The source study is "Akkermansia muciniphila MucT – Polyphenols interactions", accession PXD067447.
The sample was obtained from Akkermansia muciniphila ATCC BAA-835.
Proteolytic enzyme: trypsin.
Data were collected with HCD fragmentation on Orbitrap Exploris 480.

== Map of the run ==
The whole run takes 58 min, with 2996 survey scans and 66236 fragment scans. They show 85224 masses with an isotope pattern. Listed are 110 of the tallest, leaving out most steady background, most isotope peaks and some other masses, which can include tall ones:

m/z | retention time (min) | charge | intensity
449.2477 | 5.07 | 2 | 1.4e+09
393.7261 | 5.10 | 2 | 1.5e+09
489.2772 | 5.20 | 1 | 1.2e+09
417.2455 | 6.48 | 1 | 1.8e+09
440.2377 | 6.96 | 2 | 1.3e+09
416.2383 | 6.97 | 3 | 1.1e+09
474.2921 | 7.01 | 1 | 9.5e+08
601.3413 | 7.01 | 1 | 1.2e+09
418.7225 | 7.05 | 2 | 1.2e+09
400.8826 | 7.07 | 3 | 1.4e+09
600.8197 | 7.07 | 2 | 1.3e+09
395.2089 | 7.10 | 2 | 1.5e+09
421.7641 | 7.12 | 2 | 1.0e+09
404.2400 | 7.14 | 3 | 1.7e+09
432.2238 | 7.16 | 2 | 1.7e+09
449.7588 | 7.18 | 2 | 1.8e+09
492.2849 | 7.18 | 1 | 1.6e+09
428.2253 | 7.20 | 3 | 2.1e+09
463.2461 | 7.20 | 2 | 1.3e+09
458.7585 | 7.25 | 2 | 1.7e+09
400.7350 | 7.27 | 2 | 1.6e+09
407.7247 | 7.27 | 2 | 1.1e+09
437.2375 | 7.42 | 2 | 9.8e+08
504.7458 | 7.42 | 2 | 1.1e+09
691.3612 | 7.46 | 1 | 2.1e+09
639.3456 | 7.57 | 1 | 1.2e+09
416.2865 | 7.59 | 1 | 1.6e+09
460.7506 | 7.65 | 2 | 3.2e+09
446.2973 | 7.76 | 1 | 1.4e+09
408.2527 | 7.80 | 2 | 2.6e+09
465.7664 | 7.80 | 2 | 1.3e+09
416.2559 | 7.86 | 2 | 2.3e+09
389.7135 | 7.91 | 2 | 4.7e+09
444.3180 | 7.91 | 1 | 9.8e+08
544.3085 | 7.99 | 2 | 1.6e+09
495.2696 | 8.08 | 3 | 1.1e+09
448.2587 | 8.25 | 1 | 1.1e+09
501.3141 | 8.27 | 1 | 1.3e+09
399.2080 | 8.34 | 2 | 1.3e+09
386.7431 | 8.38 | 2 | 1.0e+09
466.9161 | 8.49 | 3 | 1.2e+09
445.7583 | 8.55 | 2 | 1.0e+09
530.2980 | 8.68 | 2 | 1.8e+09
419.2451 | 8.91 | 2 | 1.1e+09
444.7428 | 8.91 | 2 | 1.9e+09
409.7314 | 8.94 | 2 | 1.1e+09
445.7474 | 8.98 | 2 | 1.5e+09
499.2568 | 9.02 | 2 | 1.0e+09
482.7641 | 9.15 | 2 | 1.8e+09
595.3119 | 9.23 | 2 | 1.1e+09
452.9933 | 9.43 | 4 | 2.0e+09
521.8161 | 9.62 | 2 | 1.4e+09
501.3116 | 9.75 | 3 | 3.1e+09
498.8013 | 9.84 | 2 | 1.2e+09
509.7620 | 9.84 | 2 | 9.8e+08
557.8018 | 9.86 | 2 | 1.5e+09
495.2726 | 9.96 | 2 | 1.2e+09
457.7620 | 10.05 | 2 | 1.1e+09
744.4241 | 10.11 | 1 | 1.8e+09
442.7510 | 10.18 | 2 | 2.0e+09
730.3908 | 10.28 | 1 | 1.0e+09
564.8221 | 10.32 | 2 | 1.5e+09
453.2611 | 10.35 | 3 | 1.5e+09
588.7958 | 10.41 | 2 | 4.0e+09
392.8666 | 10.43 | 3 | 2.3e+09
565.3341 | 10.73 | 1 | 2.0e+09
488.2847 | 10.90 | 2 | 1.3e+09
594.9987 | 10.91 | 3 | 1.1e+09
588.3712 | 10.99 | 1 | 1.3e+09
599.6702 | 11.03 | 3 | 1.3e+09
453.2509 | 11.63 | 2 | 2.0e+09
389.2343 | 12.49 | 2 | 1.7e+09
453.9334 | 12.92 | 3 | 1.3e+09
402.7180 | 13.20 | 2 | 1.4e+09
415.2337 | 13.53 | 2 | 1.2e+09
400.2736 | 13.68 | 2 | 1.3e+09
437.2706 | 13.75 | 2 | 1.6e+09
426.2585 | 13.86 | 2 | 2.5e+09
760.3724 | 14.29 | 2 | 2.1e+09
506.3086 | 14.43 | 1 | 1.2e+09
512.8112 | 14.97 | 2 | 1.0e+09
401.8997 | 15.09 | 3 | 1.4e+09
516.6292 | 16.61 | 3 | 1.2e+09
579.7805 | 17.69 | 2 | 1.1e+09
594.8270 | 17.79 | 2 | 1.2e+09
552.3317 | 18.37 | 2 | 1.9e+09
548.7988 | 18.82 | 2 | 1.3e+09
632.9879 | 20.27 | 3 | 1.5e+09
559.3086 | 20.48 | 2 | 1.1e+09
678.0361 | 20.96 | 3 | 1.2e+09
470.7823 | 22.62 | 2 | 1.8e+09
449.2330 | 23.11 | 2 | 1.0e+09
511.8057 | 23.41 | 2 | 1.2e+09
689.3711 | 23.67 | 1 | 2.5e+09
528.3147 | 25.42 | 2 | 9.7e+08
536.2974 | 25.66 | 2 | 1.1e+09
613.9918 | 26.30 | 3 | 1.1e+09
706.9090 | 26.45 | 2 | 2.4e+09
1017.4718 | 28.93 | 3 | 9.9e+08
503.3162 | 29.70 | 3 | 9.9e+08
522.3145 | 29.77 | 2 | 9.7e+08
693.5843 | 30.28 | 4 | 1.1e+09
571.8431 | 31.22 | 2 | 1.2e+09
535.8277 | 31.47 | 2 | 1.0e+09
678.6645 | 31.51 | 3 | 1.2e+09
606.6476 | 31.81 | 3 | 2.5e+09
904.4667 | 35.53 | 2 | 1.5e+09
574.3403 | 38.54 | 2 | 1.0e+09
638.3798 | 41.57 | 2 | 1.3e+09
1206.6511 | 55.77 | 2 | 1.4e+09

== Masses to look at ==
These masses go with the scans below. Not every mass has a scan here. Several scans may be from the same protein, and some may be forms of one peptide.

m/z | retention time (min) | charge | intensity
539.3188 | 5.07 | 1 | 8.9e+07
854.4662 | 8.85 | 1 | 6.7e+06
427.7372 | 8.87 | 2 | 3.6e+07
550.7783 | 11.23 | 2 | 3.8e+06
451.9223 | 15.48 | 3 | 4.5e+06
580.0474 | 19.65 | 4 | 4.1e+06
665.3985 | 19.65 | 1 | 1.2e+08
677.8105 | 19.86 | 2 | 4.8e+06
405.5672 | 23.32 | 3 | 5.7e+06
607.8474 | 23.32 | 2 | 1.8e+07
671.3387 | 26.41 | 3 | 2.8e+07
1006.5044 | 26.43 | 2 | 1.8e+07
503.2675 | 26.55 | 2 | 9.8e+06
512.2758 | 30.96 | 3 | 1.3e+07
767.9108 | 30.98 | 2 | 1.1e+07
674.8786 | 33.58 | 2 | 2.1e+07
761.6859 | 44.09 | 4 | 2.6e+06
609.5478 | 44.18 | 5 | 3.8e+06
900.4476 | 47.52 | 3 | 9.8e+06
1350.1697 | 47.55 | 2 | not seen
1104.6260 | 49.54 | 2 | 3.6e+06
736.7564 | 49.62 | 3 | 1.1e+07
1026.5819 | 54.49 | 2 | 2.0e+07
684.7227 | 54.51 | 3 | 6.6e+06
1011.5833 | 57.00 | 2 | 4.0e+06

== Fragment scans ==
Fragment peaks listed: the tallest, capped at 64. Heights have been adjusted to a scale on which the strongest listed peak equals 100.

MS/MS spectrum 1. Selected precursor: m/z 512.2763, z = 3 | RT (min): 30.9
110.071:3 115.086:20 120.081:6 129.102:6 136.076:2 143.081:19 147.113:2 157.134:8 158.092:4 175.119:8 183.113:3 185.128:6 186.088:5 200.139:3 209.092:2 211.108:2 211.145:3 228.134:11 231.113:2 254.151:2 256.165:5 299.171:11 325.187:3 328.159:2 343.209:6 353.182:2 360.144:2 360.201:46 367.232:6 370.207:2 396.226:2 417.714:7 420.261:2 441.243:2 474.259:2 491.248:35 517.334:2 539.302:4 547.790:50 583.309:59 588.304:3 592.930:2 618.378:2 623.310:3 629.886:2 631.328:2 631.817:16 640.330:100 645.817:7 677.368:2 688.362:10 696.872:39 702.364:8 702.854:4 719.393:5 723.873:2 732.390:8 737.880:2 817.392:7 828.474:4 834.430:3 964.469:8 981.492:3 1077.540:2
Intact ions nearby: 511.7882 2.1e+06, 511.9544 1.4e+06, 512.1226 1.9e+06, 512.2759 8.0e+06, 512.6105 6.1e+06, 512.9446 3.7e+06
Peaks accounted for:
640.330  y(11)^2
583.309  y(10)^2
547.790  y(9)^2
360.201  y(6)^2
696.872  y(12)^2
491.248  y(8)^2
115.086  a(2)
143.081  b(2)
631.817  y(11)-NH3^2
299.171  int ALN
228.134  int LN
688.362  y(12)-NH3^2
964.469  y(8)-NH3
157.134  int AL-CO
702.364  y(6)-NH3
175.119  y(1)
732.390  y(13)^2
417.714  y(7)^2
817.392  y(7)-NH3
343.209  y(3)
185.128  int AL
120.081  immonium F
719.393  y(6)
186.088  int NA
256.165  b(3)
539.302  y(5)-NH3
158.092  y(1)-NH3
981.492  y(8)
200.139  int LN-CO
353.182  b(4)-NH3
136.076  immonium Y
370.207  b(4)
723.873  y(13)-NH3^2
631.328  y(11)-H2O^2
441.243  b(5)
1077.540  y(9)-NH3
Best match: AALNALFDYGRPAR - 0.99
Protein: Bifunctional protein PyrR (pyrR, B2ULR4)

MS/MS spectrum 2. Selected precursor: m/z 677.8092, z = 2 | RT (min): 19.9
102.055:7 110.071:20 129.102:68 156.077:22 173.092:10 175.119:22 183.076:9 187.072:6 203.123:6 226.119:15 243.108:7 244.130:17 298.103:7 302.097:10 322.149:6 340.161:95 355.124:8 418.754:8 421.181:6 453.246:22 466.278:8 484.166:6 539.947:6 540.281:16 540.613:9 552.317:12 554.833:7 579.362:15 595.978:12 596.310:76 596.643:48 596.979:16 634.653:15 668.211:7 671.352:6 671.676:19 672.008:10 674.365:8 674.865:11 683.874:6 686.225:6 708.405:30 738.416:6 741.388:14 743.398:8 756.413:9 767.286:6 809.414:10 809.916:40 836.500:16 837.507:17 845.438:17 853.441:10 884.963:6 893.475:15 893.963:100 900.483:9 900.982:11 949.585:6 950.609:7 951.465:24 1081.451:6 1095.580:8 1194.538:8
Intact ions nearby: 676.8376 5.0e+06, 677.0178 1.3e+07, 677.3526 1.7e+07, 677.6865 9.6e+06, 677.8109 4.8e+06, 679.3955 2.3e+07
Peaks accounted for:
340.161  y(3)
156.077  y(1)
453.246  y(4)
110.071  immonium H
552.317  y(5)
173.092  a(2)
302.097  int DGE
853.441  y(8)
183.076  b(2)-H2O
355.124  b(4)-H2O
298.103  b(3)-H2O
102.055  a(1)
243.108  y(2)
484.166  b(5)-H2O
322.149  y(3)-H2O
738.416  y(7)
686.225  b(7)-H2O
Best match: EADGEDSVVIPSH - 0.99
Protein: Bifunctional protein PyrR (pyrR, B2ULR4)
Likely interfering peptide: KDPAHDEESALKEIYKR/3 at m/z 677.02, with y(1) 175.119, b(2) 244.130, y(3) 466.278, y(4) 579.362, y(5) 708.405, y(6) 836.500, y(7) 949.585

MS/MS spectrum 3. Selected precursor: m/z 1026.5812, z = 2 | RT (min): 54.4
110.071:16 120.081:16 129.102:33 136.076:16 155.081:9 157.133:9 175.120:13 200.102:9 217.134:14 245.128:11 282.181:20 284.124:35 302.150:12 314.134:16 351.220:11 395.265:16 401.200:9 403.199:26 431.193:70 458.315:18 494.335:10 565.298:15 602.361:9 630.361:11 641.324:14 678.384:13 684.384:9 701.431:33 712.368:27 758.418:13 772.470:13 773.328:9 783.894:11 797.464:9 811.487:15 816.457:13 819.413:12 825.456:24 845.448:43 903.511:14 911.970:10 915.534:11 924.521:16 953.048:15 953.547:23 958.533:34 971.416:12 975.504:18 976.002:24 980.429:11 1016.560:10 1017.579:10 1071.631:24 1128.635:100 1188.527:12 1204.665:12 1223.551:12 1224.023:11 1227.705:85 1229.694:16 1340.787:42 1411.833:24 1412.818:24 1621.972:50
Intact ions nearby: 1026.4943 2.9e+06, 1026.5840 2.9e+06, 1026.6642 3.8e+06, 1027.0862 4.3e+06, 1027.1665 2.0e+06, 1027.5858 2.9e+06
Peaks accounted for:
1128.635  y(11)
1227.705  y(12)
431.193  b(4)
1621.972  y(16)
845.448  y(8)
1340.787  y(13)
284.124  int PGE
958.533  y(9)
712.368  b(7)
403.199  a(4)
1411.833  y(14)
1071.631  y(10)
825.456  b(8)
953.547  y(19)^2+i
282.181  int PLA
458.315  y(4)
924.521  b(9)
120.081  immonium F
395.265  int PLAI
811.487  y(16)^2
565.298  int PGEPLA
953.048  y(19)^2
641.324  b(6)
217.134  a(2)
175.120  y(1)
758.418  y(7)
302.150  b(3)
245.128  b(2)
630.361  y(6)
494.335  int PLAIV
1017.579  p-H2O^2
155.081  int PG
Best match: FPGEPLAIVGLLSQGDVIAR - 0.99
Protein: Bifunctional protein PyrR (pyrR, B2ULR4)

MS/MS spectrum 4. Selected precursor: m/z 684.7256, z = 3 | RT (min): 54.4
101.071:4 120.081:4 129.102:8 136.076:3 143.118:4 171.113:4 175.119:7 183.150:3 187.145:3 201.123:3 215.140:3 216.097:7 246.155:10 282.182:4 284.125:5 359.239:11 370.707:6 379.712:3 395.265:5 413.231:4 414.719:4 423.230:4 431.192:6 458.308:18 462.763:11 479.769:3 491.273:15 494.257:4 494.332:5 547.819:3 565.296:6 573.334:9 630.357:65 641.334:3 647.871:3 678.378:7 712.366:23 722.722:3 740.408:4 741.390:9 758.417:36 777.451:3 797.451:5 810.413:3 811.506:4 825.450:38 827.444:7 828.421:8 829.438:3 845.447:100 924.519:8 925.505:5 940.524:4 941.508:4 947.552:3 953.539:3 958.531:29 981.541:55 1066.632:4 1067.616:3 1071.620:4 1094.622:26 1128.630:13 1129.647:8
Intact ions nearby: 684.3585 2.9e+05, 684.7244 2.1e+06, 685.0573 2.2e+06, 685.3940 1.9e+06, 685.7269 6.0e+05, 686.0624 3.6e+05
Same neutral mass as scan 3, at another charge and at about the same time. Recurring here: that scan's y(1), y(4), y(6), y(7), y(8), y(9), y(10) and y(11).
Peaks accounted for:
845.447  y(8)
630.357  y(6)
981.541  b(10)
825.450  b(8)
758.417  y(7)
958.531  y(9)
1094.622  b(11)
712.366  b(7)
458.308  y(4)
1128.630  y(11)
359.239  y(3)
246.155  y(2)
573.334  y(5)
741.390  y(7)-NH3
828.421  y(8)-NH3
924.519  b(9)
827.444  y(8)-H2O
175.119  y(1)
216.097  int SQ
565.296  int PGEPLA
370.707  y(7)-H2O^2
431.192  b(4)
284.125  int PGE
797.451  a(8)
494.332  int PLAIV
395.265  int PLAI
120.081  immonium F
101.071  immonium Q
941.508  y(9)-NH3
423.230  y(8)^2
282.182  int PLA
494.257  int PGEPL
414.719  y(8)-NH3^2
740.408  y(7)-H2O
143.118  int GL-CO
1066.632  a(11)
1071.620  y(10)
171.113  int GL
940.524  y(9)-H2O
641.334  b(6)
201.123  int LS
953.539  a(10)
479.769  y(9)^2
379.712  y(7)^2
Best match: FPGEPLAIVGLLSQGDVIAR - 0.98
Protein: Bifunctional protein PyrR (pyrR, B2ULR4)

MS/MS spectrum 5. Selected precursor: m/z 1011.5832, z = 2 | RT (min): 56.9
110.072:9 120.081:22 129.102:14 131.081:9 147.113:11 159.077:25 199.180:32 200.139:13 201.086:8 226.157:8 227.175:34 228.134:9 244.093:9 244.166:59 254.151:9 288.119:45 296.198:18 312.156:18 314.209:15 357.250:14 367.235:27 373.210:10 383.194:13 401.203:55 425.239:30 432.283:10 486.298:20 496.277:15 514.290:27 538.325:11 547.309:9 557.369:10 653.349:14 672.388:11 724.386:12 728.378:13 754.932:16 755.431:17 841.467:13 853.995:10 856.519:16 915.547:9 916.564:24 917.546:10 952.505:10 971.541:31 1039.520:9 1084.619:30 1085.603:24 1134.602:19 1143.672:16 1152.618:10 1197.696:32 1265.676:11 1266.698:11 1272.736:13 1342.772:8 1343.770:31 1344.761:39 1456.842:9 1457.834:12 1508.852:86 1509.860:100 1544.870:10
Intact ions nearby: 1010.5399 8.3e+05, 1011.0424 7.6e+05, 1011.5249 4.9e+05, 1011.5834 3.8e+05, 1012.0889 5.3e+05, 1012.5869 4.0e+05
Peaks accounted for:
1509.860  y(14)+i
1508.852  y(14)
244.166  y(2)
401.203  int LSAE
288.119  int SAE
227.175  b(2)
199.180  a(2)
1197.696  y(11)
971.541  y(9)
425.239  int PDVI
1084.619  y(10)
514.290  b(5)
367.235  b(4)-H2O
296.198  b(3)-H2O
312.156  int PDV
755.431  y(14)^2+i
856.519  y(8)
754.932  y(14)^2
496.277  b(5)-H2O
314.209  b(3)
129.102  y(1)-H2O
653.349  int PDVIID
357.250  y(3)
538.325  int PDVII
147.113  y(1)
672.388  y(6)
557.369  y(5)
226.157  y(2)-H2O
Best match: LLSAEPDVIIDAIDSLIPK - 0.90
Protein: UBA/THIF-type NAD/FAD binding protein (Amuc_0073, B2ULC9)

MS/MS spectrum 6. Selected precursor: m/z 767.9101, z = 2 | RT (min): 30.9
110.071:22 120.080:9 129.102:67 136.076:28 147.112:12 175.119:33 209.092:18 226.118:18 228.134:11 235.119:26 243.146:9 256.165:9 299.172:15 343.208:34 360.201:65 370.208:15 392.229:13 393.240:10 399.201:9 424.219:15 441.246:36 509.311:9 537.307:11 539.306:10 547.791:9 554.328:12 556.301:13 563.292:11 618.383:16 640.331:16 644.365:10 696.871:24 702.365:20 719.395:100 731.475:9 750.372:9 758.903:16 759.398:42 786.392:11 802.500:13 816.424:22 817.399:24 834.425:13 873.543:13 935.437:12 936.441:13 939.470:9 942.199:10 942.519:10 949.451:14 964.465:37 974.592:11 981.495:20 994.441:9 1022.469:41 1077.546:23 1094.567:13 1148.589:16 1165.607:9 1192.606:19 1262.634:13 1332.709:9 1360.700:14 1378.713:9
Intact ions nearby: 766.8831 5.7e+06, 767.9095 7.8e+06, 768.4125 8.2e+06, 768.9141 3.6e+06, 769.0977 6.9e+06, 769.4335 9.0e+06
The same neutral mass as scan 1, in a different charge state and at about the same time. Recurring here: that scan's b(5), y(1), y(3), y(6), y(8), y(9)^2, y(11)^2 and y(12)^2.
Peaks accounted for:
719.395  y(6)
759.398  p-NH3^2
964.465  y(8)-NH3
441.246  b(5)
343.208  y(3)
175.119  y(1)
136.076  immonium Y
817.399  y(7)-NH3
696.871  y(12)^2
1077.546  y(9)-NH3
816.424  b(8)
981.495  y(8)
702.365  y(6)-NH3
1192.606  b(11)
640.331  y(11)^2
1148.589  y(10)-NH3
758.903  p-H2O^2
299.172  int ALN
370.208  b(4)
424.219  b(5)-NH3
1360.700  b(13)
1262.634  y(11)-NH3
1094.567  y(9)
834.425  y(7)
554.328  b(6)
228.134  int LN
537.307  b(6)-NH3
539.306  y(5)-NH3
1332.709  a(13)
256.165  b(3)
547.791  y(9)^2
1165.607  y(10)
120.080  immonium F
Best match: AALNALFDYGRPAR - 0.99
Protein: Bifunctional protein PyrR (pyrR, B2ULR4)
Likely interfering peptide: NKPHVNVGTIGHVDHGKTSLTAAITSVLAK/4 at m/z 767.18, with y(1) 147.112, b(2) 243.146, y(6) 618.383, y(8) 802.500, y(9) 873.543, y(10) 974.592

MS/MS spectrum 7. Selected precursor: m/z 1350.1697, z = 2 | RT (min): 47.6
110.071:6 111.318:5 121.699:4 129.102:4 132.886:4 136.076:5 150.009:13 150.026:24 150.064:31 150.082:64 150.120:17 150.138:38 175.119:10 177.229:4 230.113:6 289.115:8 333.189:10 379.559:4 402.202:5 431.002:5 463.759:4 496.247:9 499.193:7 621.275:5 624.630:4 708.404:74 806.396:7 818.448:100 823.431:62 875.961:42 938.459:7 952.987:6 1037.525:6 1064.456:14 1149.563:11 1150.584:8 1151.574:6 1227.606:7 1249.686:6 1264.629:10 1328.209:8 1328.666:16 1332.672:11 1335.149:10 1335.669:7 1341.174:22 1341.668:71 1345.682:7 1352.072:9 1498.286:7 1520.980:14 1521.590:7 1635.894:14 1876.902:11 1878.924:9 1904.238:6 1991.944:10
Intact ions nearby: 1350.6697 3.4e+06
Peaks accounted for:
818.448  y(14)^2
708.404  y(6)
1341.668  p-NH3^2
823.431  y(7)
875.961  y(15)^2
1341.174  p-H2O^2
1064.456  b(10)
1635.894  y(14)
1876.902  b(17)
1149.563  y(20)^2
1991.944  b(18)
333.189  y(3)
175.119  y(1)
496.247  y(4)
289.115  b(3)
938.459  y(8)
806.396  y(7)-NH3
1249.686  y(11)
1037.525  y(9)
402.202  b(4)
136.076  immonium Y
Best match: SSNLPFSTDDMRVVLVDDVLYTGR - 0.99
Protein: Bifunctional protein PyrR (pyrR, B2ULR4)

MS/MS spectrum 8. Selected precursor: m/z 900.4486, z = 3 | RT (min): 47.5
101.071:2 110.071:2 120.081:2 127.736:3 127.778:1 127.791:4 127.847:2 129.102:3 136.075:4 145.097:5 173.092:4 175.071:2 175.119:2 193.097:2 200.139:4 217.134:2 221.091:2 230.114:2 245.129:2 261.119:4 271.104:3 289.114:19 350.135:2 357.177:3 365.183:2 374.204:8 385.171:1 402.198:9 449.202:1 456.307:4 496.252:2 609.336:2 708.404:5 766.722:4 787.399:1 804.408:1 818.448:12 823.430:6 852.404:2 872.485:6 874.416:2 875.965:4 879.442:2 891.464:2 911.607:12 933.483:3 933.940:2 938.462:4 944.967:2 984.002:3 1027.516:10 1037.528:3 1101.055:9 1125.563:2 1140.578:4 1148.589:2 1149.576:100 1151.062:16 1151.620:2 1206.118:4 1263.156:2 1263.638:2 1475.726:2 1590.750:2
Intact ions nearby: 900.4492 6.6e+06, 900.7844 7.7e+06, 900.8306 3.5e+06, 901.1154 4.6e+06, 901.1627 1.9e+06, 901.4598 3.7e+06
The same neutral mass as scan 7, in a different charge state and at about the same time. The peaks in common include that scan's y(4), y(6), y(7), y(8), y(9), y(14)^2, y(15)^2 and y(20)^2.
Peaks accounted for:
1149.576  y(20)^2
289.114  b(3)
818.448  y(14)^2
1027.516  y(18)^2
1101.055  y(19)^2
402.198  b(4)
374.204  a(4)
823.430  y(7)
708.404  y(6)
136.075  immonium Y
938.462  y(8)
261.119  a(3)
1206.118  y(21)^2
1140.578  y(20)-H2O^2
875.965  y(15)^2
984.002  y(17)^2
1037.528  y(9)
271.104  b(3)-H2O
933.483  y(16)^2
609.336  y(5)
496.252  y(4)
217.134  int PF-CO
120.081  immonium F
175.071  b(2)
175.119  y(1)
245.129  int PF
385.171  b(4)-NH3
Best match: SSNLPFSTDDMRVVLVDDVLYTGR - 0.99
Protein: Bifunctional protein PyrR (pyrR, B2ULR4)

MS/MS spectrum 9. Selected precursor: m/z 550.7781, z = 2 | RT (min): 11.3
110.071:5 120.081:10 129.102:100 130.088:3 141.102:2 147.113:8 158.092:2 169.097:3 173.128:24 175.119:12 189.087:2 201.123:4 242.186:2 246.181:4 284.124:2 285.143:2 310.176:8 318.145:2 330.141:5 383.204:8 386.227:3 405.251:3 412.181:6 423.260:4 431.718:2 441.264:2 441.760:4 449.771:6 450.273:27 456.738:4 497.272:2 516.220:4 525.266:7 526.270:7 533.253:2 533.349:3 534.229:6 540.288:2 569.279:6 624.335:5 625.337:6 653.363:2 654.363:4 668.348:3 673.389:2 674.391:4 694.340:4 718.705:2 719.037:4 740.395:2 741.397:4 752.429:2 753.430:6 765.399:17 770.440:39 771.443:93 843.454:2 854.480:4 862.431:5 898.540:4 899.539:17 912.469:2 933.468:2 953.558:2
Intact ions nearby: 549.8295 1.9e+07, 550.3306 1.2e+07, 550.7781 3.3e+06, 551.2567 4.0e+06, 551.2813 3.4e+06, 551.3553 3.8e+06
Peaks accounted for:
765.399  y(6)
175.119  y(1)
120.081  immonium F
383.204  y(6)^2
569.279  y(4)
110.071  immonium H
456.738  y(7)^2
668.348  y(5)
912.469  y(7)
189.087  b(2)
158.092  y(1)-NH3
285.143  y(4)^2
318.145  b(3)-H2O
Best match: TSFPVHEQR - 0.90
Protein: GCN5-related N-acetyltransferase (Amuc_1271, B2URL1)
Likely interfering peptide: SIKPGEQIVK/2 at m/z 549.83, with y(1) 147.113, b(2) 201.123, y(2) 246.181, y(6) 673.389, b(7) 740.395, y(7) 770.440, y(8) 898.540

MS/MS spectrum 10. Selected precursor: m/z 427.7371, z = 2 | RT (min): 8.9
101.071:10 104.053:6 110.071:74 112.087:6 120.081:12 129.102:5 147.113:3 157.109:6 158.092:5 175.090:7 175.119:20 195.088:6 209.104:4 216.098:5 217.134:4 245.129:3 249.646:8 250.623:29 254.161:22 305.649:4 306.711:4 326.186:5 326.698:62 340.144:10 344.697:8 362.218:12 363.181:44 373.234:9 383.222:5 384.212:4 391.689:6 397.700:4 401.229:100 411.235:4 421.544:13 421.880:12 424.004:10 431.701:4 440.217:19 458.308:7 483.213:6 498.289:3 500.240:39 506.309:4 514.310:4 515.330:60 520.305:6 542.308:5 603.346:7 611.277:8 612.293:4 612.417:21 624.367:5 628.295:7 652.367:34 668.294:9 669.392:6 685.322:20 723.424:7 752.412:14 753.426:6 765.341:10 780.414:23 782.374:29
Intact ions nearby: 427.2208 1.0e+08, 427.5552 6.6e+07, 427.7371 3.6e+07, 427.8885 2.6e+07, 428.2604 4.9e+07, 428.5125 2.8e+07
Peaks accounted for:
110.071  immonium H
326.698  y(6)^2
515.330  y(5)
175.119  y(1)
362.218  y(7)^2
340.144  b(3)
723.424  y(7)
458.308  y(4)
175.090  a(2)
104.053  immonium M
157.109  y(1)-H2O
112.087  immonium R-NH3
158.092  y(1)-NH3
Best match: MAHGIVAR - 0.99
Protein: Bifunctional protein PyrR (pyrR, B2ULR4)
Likely interfering peptide: RPFPPGQHGMR/3 at m/z 427.22, with b(2) 254.161, y(3) 363.181, b(3) 401.229, y(4) 500.240, y(5) 628.295, y(6) 685.322, b(7) 780.414, y(7) 782.374

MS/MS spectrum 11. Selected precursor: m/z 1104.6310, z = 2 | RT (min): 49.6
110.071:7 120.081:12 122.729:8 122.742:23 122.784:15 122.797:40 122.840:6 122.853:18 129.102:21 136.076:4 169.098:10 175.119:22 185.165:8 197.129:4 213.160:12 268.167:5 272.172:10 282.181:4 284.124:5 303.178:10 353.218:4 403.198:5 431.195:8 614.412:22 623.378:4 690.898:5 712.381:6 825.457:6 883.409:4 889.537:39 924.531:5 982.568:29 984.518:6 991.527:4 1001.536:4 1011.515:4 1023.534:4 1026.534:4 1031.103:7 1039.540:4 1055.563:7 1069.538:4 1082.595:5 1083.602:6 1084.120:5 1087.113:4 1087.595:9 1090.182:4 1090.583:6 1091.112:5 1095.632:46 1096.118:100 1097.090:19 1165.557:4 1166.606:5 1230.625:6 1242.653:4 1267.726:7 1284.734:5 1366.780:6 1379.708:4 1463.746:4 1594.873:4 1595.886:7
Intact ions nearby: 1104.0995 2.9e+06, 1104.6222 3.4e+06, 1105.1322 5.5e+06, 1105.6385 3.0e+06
Relative to scan 4, the neutral mass is about 156.09 Da heavier. Recurring here: that scan's b(4), b(7), b(8), b(9) and y(1). Moved by the same mass: that scan's y(4) to 614.412 (y(5) here), y(8) to 1001.536 (y(9) here), y(11) to 1284.734 (y(12) here).
Peaks accounted for:
1096.118  p-NH3^2
1095.632  p-H2O^2
889.537  y(17)^2
982.568  y(19)^2
614.412  y(5)
175.119  y(1)
213.160  int IV
120.081  immonium F
185.165  int IV-CO
431.195  b(4)
1267.726  y(12)-NH3
1031.103  y(20)^2
1595.886  b(16)+i
1366.780  y(13)-NH3
712.381  b(7)
984.518  y(9)-NH3
825.457  b(8)
1284.734  y(12)
924.531  b(9)
403.198  a(4)
284.124  int PGE
282.181  int PLA
1594.873  b(16)
1001.536  y(9)
Best match: FPGEPLAIVGLLSQGDVIARR - 0.90
Protein: Bifunctional protein PyrR (pyrR, B2ULR4)

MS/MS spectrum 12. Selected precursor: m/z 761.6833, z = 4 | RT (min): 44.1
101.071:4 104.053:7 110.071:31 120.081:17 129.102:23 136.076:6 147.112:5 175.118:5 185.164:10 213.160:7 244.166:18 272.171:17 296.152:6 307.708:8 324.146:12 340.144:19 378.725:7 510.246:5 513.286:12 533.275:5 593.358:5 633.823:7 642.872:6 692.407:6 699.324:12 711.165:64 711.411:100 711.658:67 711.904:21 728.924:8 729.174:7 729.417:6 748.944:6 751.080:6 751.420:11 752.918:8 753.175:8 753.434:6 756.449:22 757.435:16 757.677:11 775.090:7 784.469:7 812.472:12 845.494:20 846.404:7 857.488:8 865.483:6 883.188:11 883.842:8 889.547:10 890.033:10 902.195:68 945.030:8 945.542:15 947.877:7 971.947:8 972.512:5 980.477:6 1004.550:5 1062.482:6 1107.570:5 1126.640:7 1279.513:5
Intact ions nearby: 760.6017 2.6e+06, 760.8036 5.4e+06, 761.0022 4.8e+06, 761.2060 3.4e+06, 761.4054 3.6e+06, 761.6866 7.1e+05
Peaks accounted for:
711.411  y(27)^4+i
902.195  y(26)^3
711.658  y(27)^4+2i
711.165  y(27)^4
110.071  immonium H
711.904  y(27)^4+3i
845.494  y(24)^3
340.144  b(3)
120.081  immonium F
757.435  p-NH3^4
945.542  y(18)-NH3^2
812.472  y(23)^3
883.188  y(25)^3
889.547  y(17)^2
307.708  y(5)^2
728.924  y(28)^4
784.469  y(15)^2
729.174  y(28)^4+i
947.877  y(27)^3
104.053  immonium M
633.823  b(12)^2
692.407  y(13)^2
642.872  y(12)^2
296.152  b(6)-H2O^2
748.944  y(14)^2
510.246  b(5)
175.118  y(1)
593.358  y(17)^3
101.071  immonium Q
Best match: MAHGIVARFPGEPLAIVGLLSQGDVIARR - 0.90
Protein: Bifunctional protein PyrR (pyrR, B2ULR4)
Likely interfering peptide: HWFDIFTDNCFTPGKMVPK/3 at m/z 761.70, with y(1) 147.112, y(2) 244.166, b(2) 324.146, b(5) 699.324, y(8) 857.488, y(10) 1107.570, b(10) 1279.513

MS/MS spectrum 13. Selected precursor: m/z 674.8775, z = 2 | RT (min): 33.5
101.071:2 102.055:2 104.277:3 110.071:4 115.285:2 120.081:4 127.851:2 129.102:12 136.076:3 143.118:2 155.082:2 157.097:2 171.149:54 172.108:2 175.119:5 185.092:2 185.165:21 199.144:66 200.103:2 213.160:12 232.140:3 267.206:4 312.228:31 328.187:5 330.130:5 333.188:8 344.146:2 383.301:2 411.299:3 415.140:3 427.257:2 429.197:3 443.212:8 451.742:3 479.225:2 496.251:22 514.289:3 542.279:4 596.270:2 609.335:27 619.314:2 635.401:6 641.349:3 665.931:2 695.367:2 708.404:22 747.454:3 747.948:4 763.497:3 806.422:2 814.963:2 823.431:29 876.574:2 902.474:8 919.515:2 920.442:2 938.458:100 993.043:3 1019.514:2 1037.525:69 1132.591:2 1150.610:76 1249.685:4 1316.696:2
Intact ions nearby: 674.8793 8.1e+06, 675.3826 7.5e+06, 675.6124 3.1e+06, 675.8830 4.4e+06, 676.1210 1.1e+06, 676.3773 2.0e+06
Against scan 8, this peptide measures about 1350.58 Da lighter. The peaks in common include scan 8's y(1), y(4), y(5), y(6), y(7), y(8) and y(9).
Peaks accounted for:
938.458  y(8)
1150.610  y(10)
1037.525  y(9)
199.144  b(2)
171.149  a(2)
312.228  b(3)
823.431  y(7)
609.335  y(5)
708.404  y(6)
496.251  y(4)
185.165  int VL-CO
213.160  int VL
443.212  int LVDD
333.188  y(3)
328.187  int LVD
330.130  int VDD
175.119  y(1)
1249.685  y(11)
136.076  immonium Y
232.140  y(2)
641.349  b(6)
429.197  int VDDV
411.299  b(4)
383.301  a(4)
920.442  y(8)-H2O
1019.514  y(9)-H2O
427.257  int VLVD
1132.591  y(10)-H2O
479.225  y(4)-NH3
Best match: VVLVDDVLYTGR - 0.99
Protein: Bifunctional protein PyrR (pyrR, B2ULR4)

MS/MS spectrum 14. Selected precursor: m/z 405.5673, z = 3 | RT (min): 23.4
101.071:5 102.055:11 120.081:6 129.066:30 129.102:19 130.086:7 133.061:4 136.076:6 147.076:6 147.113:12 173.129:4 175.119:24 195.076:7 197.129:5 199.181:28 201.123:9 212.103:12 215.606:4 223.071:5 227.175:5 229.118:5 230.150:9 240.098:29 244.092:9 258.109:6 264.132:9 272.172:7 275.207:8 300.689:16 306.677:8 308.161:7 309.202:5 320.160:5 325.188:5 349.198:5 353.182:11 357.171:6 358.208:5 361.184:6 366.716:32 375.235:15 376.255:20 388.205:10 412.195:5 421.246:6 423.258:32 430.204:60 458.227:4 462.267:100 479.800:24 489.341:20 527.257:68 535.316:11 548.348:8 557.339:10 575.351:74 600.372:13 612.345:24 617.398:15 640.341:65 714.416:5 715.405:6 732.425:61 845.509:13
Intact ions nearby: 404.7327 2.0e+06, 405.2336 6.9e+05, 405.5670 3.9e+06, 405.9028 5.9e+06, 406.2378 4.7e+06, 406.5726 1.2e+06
Peaks accounted for:
462.267  y(4)
575.351  y(5)
527.257  b(5)
640.341  b(6)
430.204  b(4)
199.181  int LL-CO
175.119  y(1)
612.345  a(6)
375.235  y(3)
557.339  y(5)-H2O
264.132  b(5)^2
201.123  int LS
227.175  int LL
412.195  b(4)-H2O
358.208  y(3)-NH3
173.129  int LS-CO
215.606  b(4)^2
Best match: TRGDPLLSSLR - 0.99
Protein: UBA/THIF-type NAD/FAD binding protein (Amuc_0073, B2ULC9)

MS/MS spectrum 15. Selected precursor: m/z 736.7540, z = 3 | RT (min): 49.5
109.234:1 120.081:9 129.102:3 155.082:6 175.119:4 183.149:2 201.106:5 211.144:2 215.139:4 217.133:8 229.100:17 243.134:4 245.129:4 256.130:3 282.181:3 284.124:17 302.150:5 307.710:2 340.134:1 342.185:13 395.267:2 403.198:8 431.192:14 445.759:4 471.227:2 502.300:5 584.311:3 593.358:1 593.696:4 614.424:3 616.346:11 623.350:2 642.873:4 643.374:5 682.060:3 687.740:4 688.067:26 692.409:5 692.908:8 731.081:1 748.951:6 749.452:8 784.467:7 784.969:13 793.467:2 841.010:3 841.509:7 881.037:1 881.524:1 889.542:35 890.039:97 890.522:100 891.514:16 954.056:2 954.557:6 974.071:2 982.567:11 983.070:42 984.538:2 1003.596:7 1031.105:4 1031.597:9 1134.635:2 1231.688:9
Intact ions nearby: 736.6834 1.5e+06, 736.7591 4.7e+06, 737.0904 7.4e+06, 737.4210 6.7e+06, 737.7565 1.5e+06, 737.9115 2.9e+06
The same neutral mass as scan 11, at another charge and at about the same time. Shared peaks include scan 11's b(4), y(1), y(17)^2, y(19)^2 and y(20)^2.
Peaks accounted for:
889.542  y(17)^2
284.124  int PGE
431.192  b(4)
784.969  y(15)^2+i
982.567  y(19)^2
120.081  immonium F
403.198  a(4)
749.452  y(14)^2+i
217.133  a(2)
692.908  y(13)^2+i
784.467  y(15)^2
748.951  y(14)^2
692.409  y(13)^2
302.150  b(3)
643.374  y(12)^2+i
245.129  b(2)
175.119  y(1)
642.873  y(12)^2
1031.105  y(20)^2
282.181  int PLA
841.010  y(16)^2
307.710  y(5)^2
954.056  y(18)^2
395.267  int PLAI
731.081  p-NH3^3
Best match: FPGEPLAIVGLLSQGDVIARR - 0.99
Protein: Bifunctional protein PyrR (pyrR, B2ULR4)
Likely interfering peptide: LEPMLPGLSTLFR/2 at m/z 737.41, with b(2) 243.134, b(4) 471.227, b(5) 584.311, y(5) 623.350, y(9) 1003.596, y(10) 1134.635, y(11) 1231.688

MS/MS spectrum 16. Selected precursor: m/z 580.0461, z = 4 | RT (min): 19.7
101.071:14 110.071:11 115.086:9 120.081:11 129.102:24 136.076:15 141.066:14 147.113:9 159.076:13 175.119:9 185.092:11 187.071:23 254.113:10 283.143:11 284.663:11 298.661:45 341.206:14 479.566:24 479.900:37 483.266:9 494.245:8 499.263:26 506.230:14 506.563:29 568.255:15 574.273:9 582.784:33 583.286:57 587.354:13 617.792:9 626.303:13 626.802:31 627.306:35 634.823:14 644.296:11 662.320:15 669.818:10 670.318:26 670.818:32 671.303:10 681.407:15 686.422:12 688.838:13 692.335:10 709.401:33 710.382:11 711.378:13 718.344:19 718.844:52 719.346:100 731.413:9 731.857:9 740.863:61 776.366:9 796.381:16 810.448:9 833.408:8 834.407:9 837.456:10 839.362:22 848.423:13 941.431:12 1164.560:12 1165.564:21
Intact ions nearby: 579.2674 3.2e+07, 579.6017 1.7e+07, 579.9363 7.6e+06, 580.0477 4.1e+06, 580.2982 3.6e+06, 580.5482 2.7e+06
Peaks accounted for:
740.863  y(14)^2
298.661  b(6)^2
709.401  b(7)
499.263  b(5)
129.102  y(1)-H2O
796.381  y(15)-NH3^2
681.407  a(7)
136.076  immonium Y
101.071  immonium Q
634.823  y(12)^2
711.378  y(7)
110.071  immonium H
692.335  y(13)^2
837.456  b(8)
483.266  y(5)
147.113  y(1)
731.857  y(14)-H2O^2
810.448  y(8)
494.245  y(14)^3
Best match: GGREVPIQPDYTGHVLDHAGAK - 0.90
Protein: Bifunctional protein PyrR (pyrR, B2ULR4)

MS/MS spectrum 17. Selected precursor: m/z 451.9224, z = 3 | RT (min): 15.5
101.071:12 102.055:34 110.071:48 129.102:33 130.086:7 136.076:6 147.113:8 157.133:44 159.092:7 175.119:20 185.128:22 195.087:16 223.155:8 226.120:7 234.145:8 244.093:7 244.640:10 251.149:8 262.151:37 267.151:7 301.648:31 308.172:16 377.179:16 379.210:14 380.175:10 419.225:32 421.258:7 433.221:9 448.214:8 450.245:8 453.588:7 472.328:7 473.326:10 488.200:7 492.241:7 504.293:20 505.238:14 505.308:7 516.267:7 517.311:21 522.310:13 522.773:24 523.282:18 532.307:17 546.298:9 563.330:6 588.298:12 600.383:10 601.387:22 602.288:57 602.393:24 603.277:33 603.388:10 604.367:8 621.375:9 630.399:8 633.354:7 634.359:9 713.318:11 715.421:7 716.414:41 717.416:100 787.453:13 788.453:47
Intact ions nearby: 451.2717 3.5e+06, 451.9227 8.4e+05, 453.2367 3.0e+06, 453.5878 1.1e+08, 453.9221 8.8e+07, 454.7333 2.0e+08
Peaks accounted for:
110.071  immonium H
129.102  y(1)-H2O
419.225  y(4)
532.307  y(5)
379.210  b(3)
101.071  a(1)
433.221  b(4)-NH3
546.298  b(5)-NH3
234.145  y(2)
450.245  b(4)
147.113  y(1)
130.086  y(1)-NH3
633.354  y(6)
563.330  b(5)
Best match: QIHALASTIGQSK - 0.99
Protein: UBA/THIF-type NAD/FAD binding protein (Amuc_0073, B2ULC9)
Likely interfering peptide: GHLLTVEPQDSR/3 at m/z 451.24, with y(1) 175.119, b(2) 195.087, y(2) 262.151, b(3) 308.172, y(3) 377.179, b(4) 421.258, y(4) 505.238, y(5) 602.288, b(6) 621.375

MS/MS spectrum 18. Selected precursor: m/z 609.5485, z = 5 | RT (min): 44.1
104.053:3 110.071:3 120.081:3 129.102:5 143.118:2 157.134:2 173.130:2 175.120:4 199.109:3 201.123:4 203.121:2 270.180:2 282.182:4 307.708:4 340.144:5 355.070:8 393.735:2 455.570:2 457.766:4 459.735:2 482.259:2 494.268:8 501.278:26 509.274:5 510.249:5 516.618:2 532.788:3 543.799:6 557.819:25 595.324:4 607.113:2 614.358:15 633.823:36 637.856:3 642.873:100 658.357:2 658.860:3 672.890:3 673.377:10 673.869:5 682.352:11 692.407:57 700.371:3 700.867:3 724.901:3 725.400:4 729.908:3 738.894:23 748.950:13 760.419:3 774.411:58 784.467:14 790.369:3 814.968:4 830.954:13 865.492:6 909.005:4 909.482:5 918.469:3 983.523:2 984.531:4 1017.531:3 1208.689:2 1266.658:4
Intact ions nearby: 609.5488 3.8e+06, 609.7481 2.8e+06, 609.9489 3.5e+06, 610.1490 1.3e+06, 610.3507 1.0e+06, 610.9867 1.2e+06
Same neutral mass as scan 12, in a different charge state and at about the same time. Shared peaks include scan 12's b(5), b(12)^2, y(1), y(5)^2, y(12)^2, y(13)^2, y(14)^2 and y(15)^2.
Peaks accounted for:
642.873  y(12)^2
774.411  b(15)^2
692.407  y(13)^2
633.823  b(12)^2
501.278  y(9)^2
557.819  y(10)^2
738.894  b(14)^2
614.358  y(11)^2
784.467  y(15)^2
748.950  y(14)^2
830.954  b(16)^2
682.352  b(13)^2
340.144  b(3)
510.249  b(5)
909.005  b(18)^2
282.182  int PLA
984.531  y(9)-NH3
175.120  y(1)
457.766  y(8)^2
201.123  int LS
307.708  y(5)^2
104.053  immonium M
110.071  immonium H
120.081  immonium F
173.130  int LS-CO
983.523  b(9)
270.180  int GIV
393.735  y(7)^2
Best match: MAHGIVARFPGEPLAIVGLLSQGDVIARR - 0.99
Protein: Bifunctional protein PyrR (pyrR, B2ULR4)

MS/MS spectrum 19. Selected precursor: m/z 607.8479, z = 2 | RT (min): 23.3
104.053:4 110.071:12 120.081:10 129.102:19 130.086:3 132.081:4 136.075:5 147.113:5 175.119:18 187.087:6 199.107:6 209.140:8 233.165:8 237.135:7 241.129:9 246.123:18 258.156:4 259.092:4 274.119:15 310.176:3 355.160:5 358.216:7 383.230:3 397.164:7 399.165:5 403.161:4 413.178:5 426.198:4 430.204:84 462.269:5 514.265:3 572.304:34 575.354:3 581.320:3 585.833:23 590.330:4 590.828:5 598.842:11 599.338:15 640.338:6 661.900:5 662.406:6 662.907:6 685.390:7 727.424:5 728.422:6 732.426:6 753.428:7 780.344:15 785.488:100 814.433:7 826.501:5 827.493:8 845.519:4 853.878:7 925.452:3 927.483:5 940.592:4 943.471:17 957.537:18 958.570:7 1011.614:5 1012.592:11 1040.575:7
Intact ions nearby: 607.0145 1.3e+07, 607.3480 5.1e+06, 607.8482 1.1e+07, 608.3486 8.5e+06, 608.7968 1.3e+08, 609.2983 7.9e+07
The same neutral mass as scan 14, at another charge and at about the same time. Shared peaks include that scan's b(4), b(6), y(1), y(4) and y(5).
Peaks accounted for:
785.488  y(7)
430.204  b(4)
175.119  y(1)
957.537  y(9)
599.338  p-NH3^2
598.842  p-H2O^2
241.129  b(2)-NH3
1040.575  b(10)
753.428  b(7)
640.338  b(6)
413.178  b(4)-NH3
927.483  b(9)
462.269  y(4)
258.156  b(2)
575.354  y(5)
Best match: TRGDPLLSSLR - 0.99
Protein: UBA/THIF-type NAD/FAD binding protein (Amuc_0073, B2ULC9)

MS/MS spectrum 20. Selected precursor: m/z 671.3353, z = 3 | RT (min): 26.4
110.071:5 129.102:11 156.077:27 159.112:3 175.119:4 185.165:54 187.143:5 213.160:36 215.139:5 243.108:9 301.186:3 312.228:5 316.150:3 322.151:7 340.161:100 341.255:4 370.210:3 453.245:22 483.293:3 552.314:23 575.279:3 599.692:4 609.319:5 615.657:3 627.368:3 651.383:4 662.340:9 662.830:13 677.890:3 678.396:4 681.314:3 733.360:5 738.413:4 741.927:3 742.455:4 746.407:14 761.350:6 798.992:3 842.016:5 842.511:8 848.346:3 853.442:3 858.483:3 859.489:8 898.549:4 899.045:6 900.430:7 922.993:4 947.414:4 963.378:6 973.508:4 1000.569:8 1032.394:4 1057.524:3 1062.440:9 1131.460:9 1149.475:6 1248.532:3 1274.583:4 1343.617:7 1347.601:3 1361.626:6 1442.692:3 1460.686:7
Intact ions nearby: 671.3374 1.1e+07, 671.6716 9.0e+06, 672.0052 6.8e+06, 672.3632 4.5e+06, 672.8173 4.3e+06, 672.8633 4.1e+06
Compared with scan 2, this peptide measures about 657.38 Da heavier. The peaks in common include that scan's y(1), y(2), y(3), y(4), y(5), y(7) and y(8).
Peaks accounted for:
340.161  y(3)
185.165  a(2)
213.160  b(2)
156.077  y(1)
552.314  y(5)
453.245  y(4)
243.108  y(2)
1343.617  b(13)-H2O
322.151  y(3)-H2O
1460.686  b(14)
900.430  y(17)^2
1361.626  b(13)
312.228  b(3)
110.071  immonium H
1274.583  b(12)
973.508  b(9)
651.383  y(6)
738.413  y(7)
681.314  b(13)^2
1442.692  b(14)-H2O
853.442  y(8)
858.483  b(8)
Best match: VIVSMKEADGEDSVVIPSH - 0.90
Protein: Bifunctional protein PyrR (pyrR, B2ULR4)

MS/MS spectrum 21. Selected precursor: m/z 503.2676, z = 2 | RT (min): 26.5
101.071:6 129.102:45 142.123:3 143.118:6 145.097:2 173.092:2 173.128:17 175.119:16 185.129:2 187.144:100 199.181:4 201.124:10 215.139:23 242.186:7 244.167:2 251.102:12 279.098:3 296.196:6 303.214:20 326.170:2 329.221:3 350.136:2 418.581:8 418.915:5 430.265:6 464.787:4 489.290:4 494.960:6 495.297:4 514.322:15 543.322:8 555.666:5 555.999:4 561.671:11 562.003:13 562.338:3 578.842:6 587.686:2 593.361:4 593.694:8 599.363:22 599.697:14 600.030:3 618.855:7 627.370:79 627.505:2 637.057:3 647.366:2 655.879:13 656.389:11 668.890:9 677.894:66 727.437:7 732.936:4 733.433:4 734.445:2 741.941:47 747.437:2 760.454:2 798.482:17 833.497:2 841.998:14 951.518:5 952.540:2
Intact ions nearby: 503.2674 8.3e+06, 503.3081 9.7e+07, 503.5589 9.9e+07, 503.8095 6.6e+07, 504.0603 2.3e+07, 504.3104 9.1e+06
Peaks accounted for:
129.102  y(1)-H2O
251.102  a(2)
727.437  y(7)
279.098  b(2)
350.136  b(3)
Best match: DYALPLGEK - 0.90
Protein: UBA/THIF-type NAD/FAD binding protein (Amuc_0073, B2ULC9)

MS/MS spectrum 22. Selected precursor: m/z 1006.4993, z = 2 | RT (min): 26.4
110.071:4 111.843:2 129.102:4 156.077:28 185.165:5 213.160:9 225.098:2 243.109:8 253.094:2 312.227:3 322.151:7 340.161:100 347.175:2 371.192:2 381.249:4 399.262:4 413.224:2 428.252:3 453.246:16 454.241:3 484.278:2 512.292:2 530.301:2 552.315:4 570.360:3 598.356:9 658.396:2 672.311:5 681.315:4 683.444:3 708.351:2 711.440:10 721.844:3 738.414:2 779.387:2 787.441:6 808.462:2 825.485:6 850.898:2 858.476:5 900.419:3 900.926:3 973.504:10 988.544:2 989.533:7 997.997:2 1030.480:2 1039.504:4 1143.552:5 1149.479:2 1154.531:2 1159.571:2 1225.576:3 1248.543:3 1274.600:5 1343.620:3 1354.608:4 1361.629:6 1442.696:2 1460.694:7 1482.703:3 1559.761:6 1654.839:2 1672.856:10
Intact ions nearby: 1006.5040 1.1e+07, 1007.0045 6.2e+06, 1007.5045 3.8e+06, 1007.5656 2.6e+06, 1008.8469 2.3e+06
The same neutral mass as scan 20, at another charge and at about the same time. The peaks in common include scan 20's b(14), y(1), y(2), y(3), y(4), y(5), y(7) and y(17)^2.
Peaks accounted for:
340.161  y(3)
156.077  y(1)
453.246  y(4)
1672.856  b(16)
973.504  b(9)
213.160  b(2)
243.109  y(2)
322.151  y(3)-H2O
1460.694  b(14)
787.441  b(7)
1559.761  b(15)
1361.629  b(13)
185.165  a(2)
858.476  b(8)
1274.600  b(12)
672.311  b(13)-H2O^2
110.071  immonium H
399.262  b(4)
681.315  b(13)^2
1039.504  y(10)
552.315  y(5)
1354.608  y(13)
381.249  b(4)-H2O
1343.620  b(13)-H2O
900.926  y(17)^2+i
1225.576  y(12)
312.227  b(3)
721.844  b(14)-H2O^2
900.419  y(17)^2
1482.703  y(14)
512.292  b(5)-H2O
738.414  y(7)
1654.839  b(16)-H2O
997.997  p-NH3^2
1154.531  y(11)
850.898  y(16)^2
1159.571  b(11)
1442.696  b(14)-H2O
658.396  b(6)
530.301  b(5)
225.098  y(2)-H2O
347.175  int SMK
Best match: VIVSMKEADGEDSVVIPSH - 0.90
Protein: Bifunctional protein PyrR (pyrR, B2ULR4)

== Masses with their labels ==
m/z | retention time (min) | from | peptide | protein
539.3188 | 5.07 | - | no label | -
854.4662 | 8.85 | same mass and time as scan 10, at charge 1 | MAHGIVAR | pyrR
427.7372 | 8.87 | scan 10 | MAHGIVAR | pyrR
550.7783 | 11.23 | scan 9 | TSFPVHEQR | GCN5-related N-acetyltransferase (B2URL1)
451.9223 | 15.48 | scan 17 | QIHALASTIGQSK | UBA/THIF-type NAD/FAD binding protein (B2ULC9)
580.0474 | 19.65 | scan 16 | GGREVPIQPDYTGHVLDHAGAK | pyrR
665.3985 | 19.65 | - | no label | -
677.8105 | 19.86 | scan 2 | EADGEDSVVIPSH | pyrR
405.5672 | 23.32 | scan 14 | TRGDPLLSSLR | UBA/THIF-type NAD/FAD binding protein (B2ULC9)
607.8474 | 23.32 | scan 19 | TRGDPLLSSLR | UBA/THIF-type NAD/FAD binding protein (B2ULC9)
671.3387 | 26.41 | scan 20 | VIVSMKEADGEDSVVIPSH | pyrR
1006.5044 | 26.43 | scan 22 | VIVSMKEADGEDSVVIPSH | pyrR
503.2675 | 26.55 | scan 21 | DYALPLGEK | UBA/THIF-type NAD/FAD binding protein (B2ULC9)
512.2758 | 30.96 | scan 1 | AALNALFDYGRPAR | pyrR
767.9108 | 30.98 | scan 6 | AALNALFDYGRPAR | pyrR
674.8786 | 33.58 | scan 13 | VVLVDDVLYTGR | pyrR
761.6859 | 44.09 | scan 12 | MAHGIVARFPGEPLAIVGLLSQGDVIARR | pyrR
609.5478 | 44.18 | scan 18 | MAHGIVARFPGEPLAIVGLLSQGDVIARR | pyrR
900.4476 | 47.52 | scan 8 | SSNLPFSTDDMRVVLVDDVLYTGR | pyrR
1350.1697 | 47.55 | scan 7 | SSNLPFSTDDMRVVLVDDVLYTGR | pyrR
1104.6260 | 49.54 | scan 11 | FPGEPLAIVGLLSQGDVIARR | pyrR
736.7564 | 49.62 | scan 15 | FPGEPLAIVGLLSQGDVIARR | pyrR
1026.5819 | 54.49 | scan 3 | FPGEPLAIVGLLSQGDVIAR | pyrR
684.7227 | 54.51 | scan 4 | FPGEPLAIVGLLSQGDVIAR | pyrR
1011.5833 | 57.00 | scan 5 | LLSAEPDVIIDAIDSLIPK | UBA/THIF-type NAD/FAD binding protein (B2ULC9)

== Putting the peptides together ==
- Scans 1, 2, 3, 4, 6, 7, 8, 10, 11, 12, 13, 15, 16, 18, 20 and 22: 10 peptides of Bifunctional protein PyrR (pyrR, B2ULR4). These scans cover residues 22-50, 87-110, 114-127 and 137-177 of its 177 residues.
- Scans 5, 14, 17, 19 and 21: 4 peptides of UBA/THIF-type NAD/FAD binding protein (Amuc_0073, B2ULC9). These scans cover residues 67-79, 111-129, 166-176 and 182-190 of its 264 residues.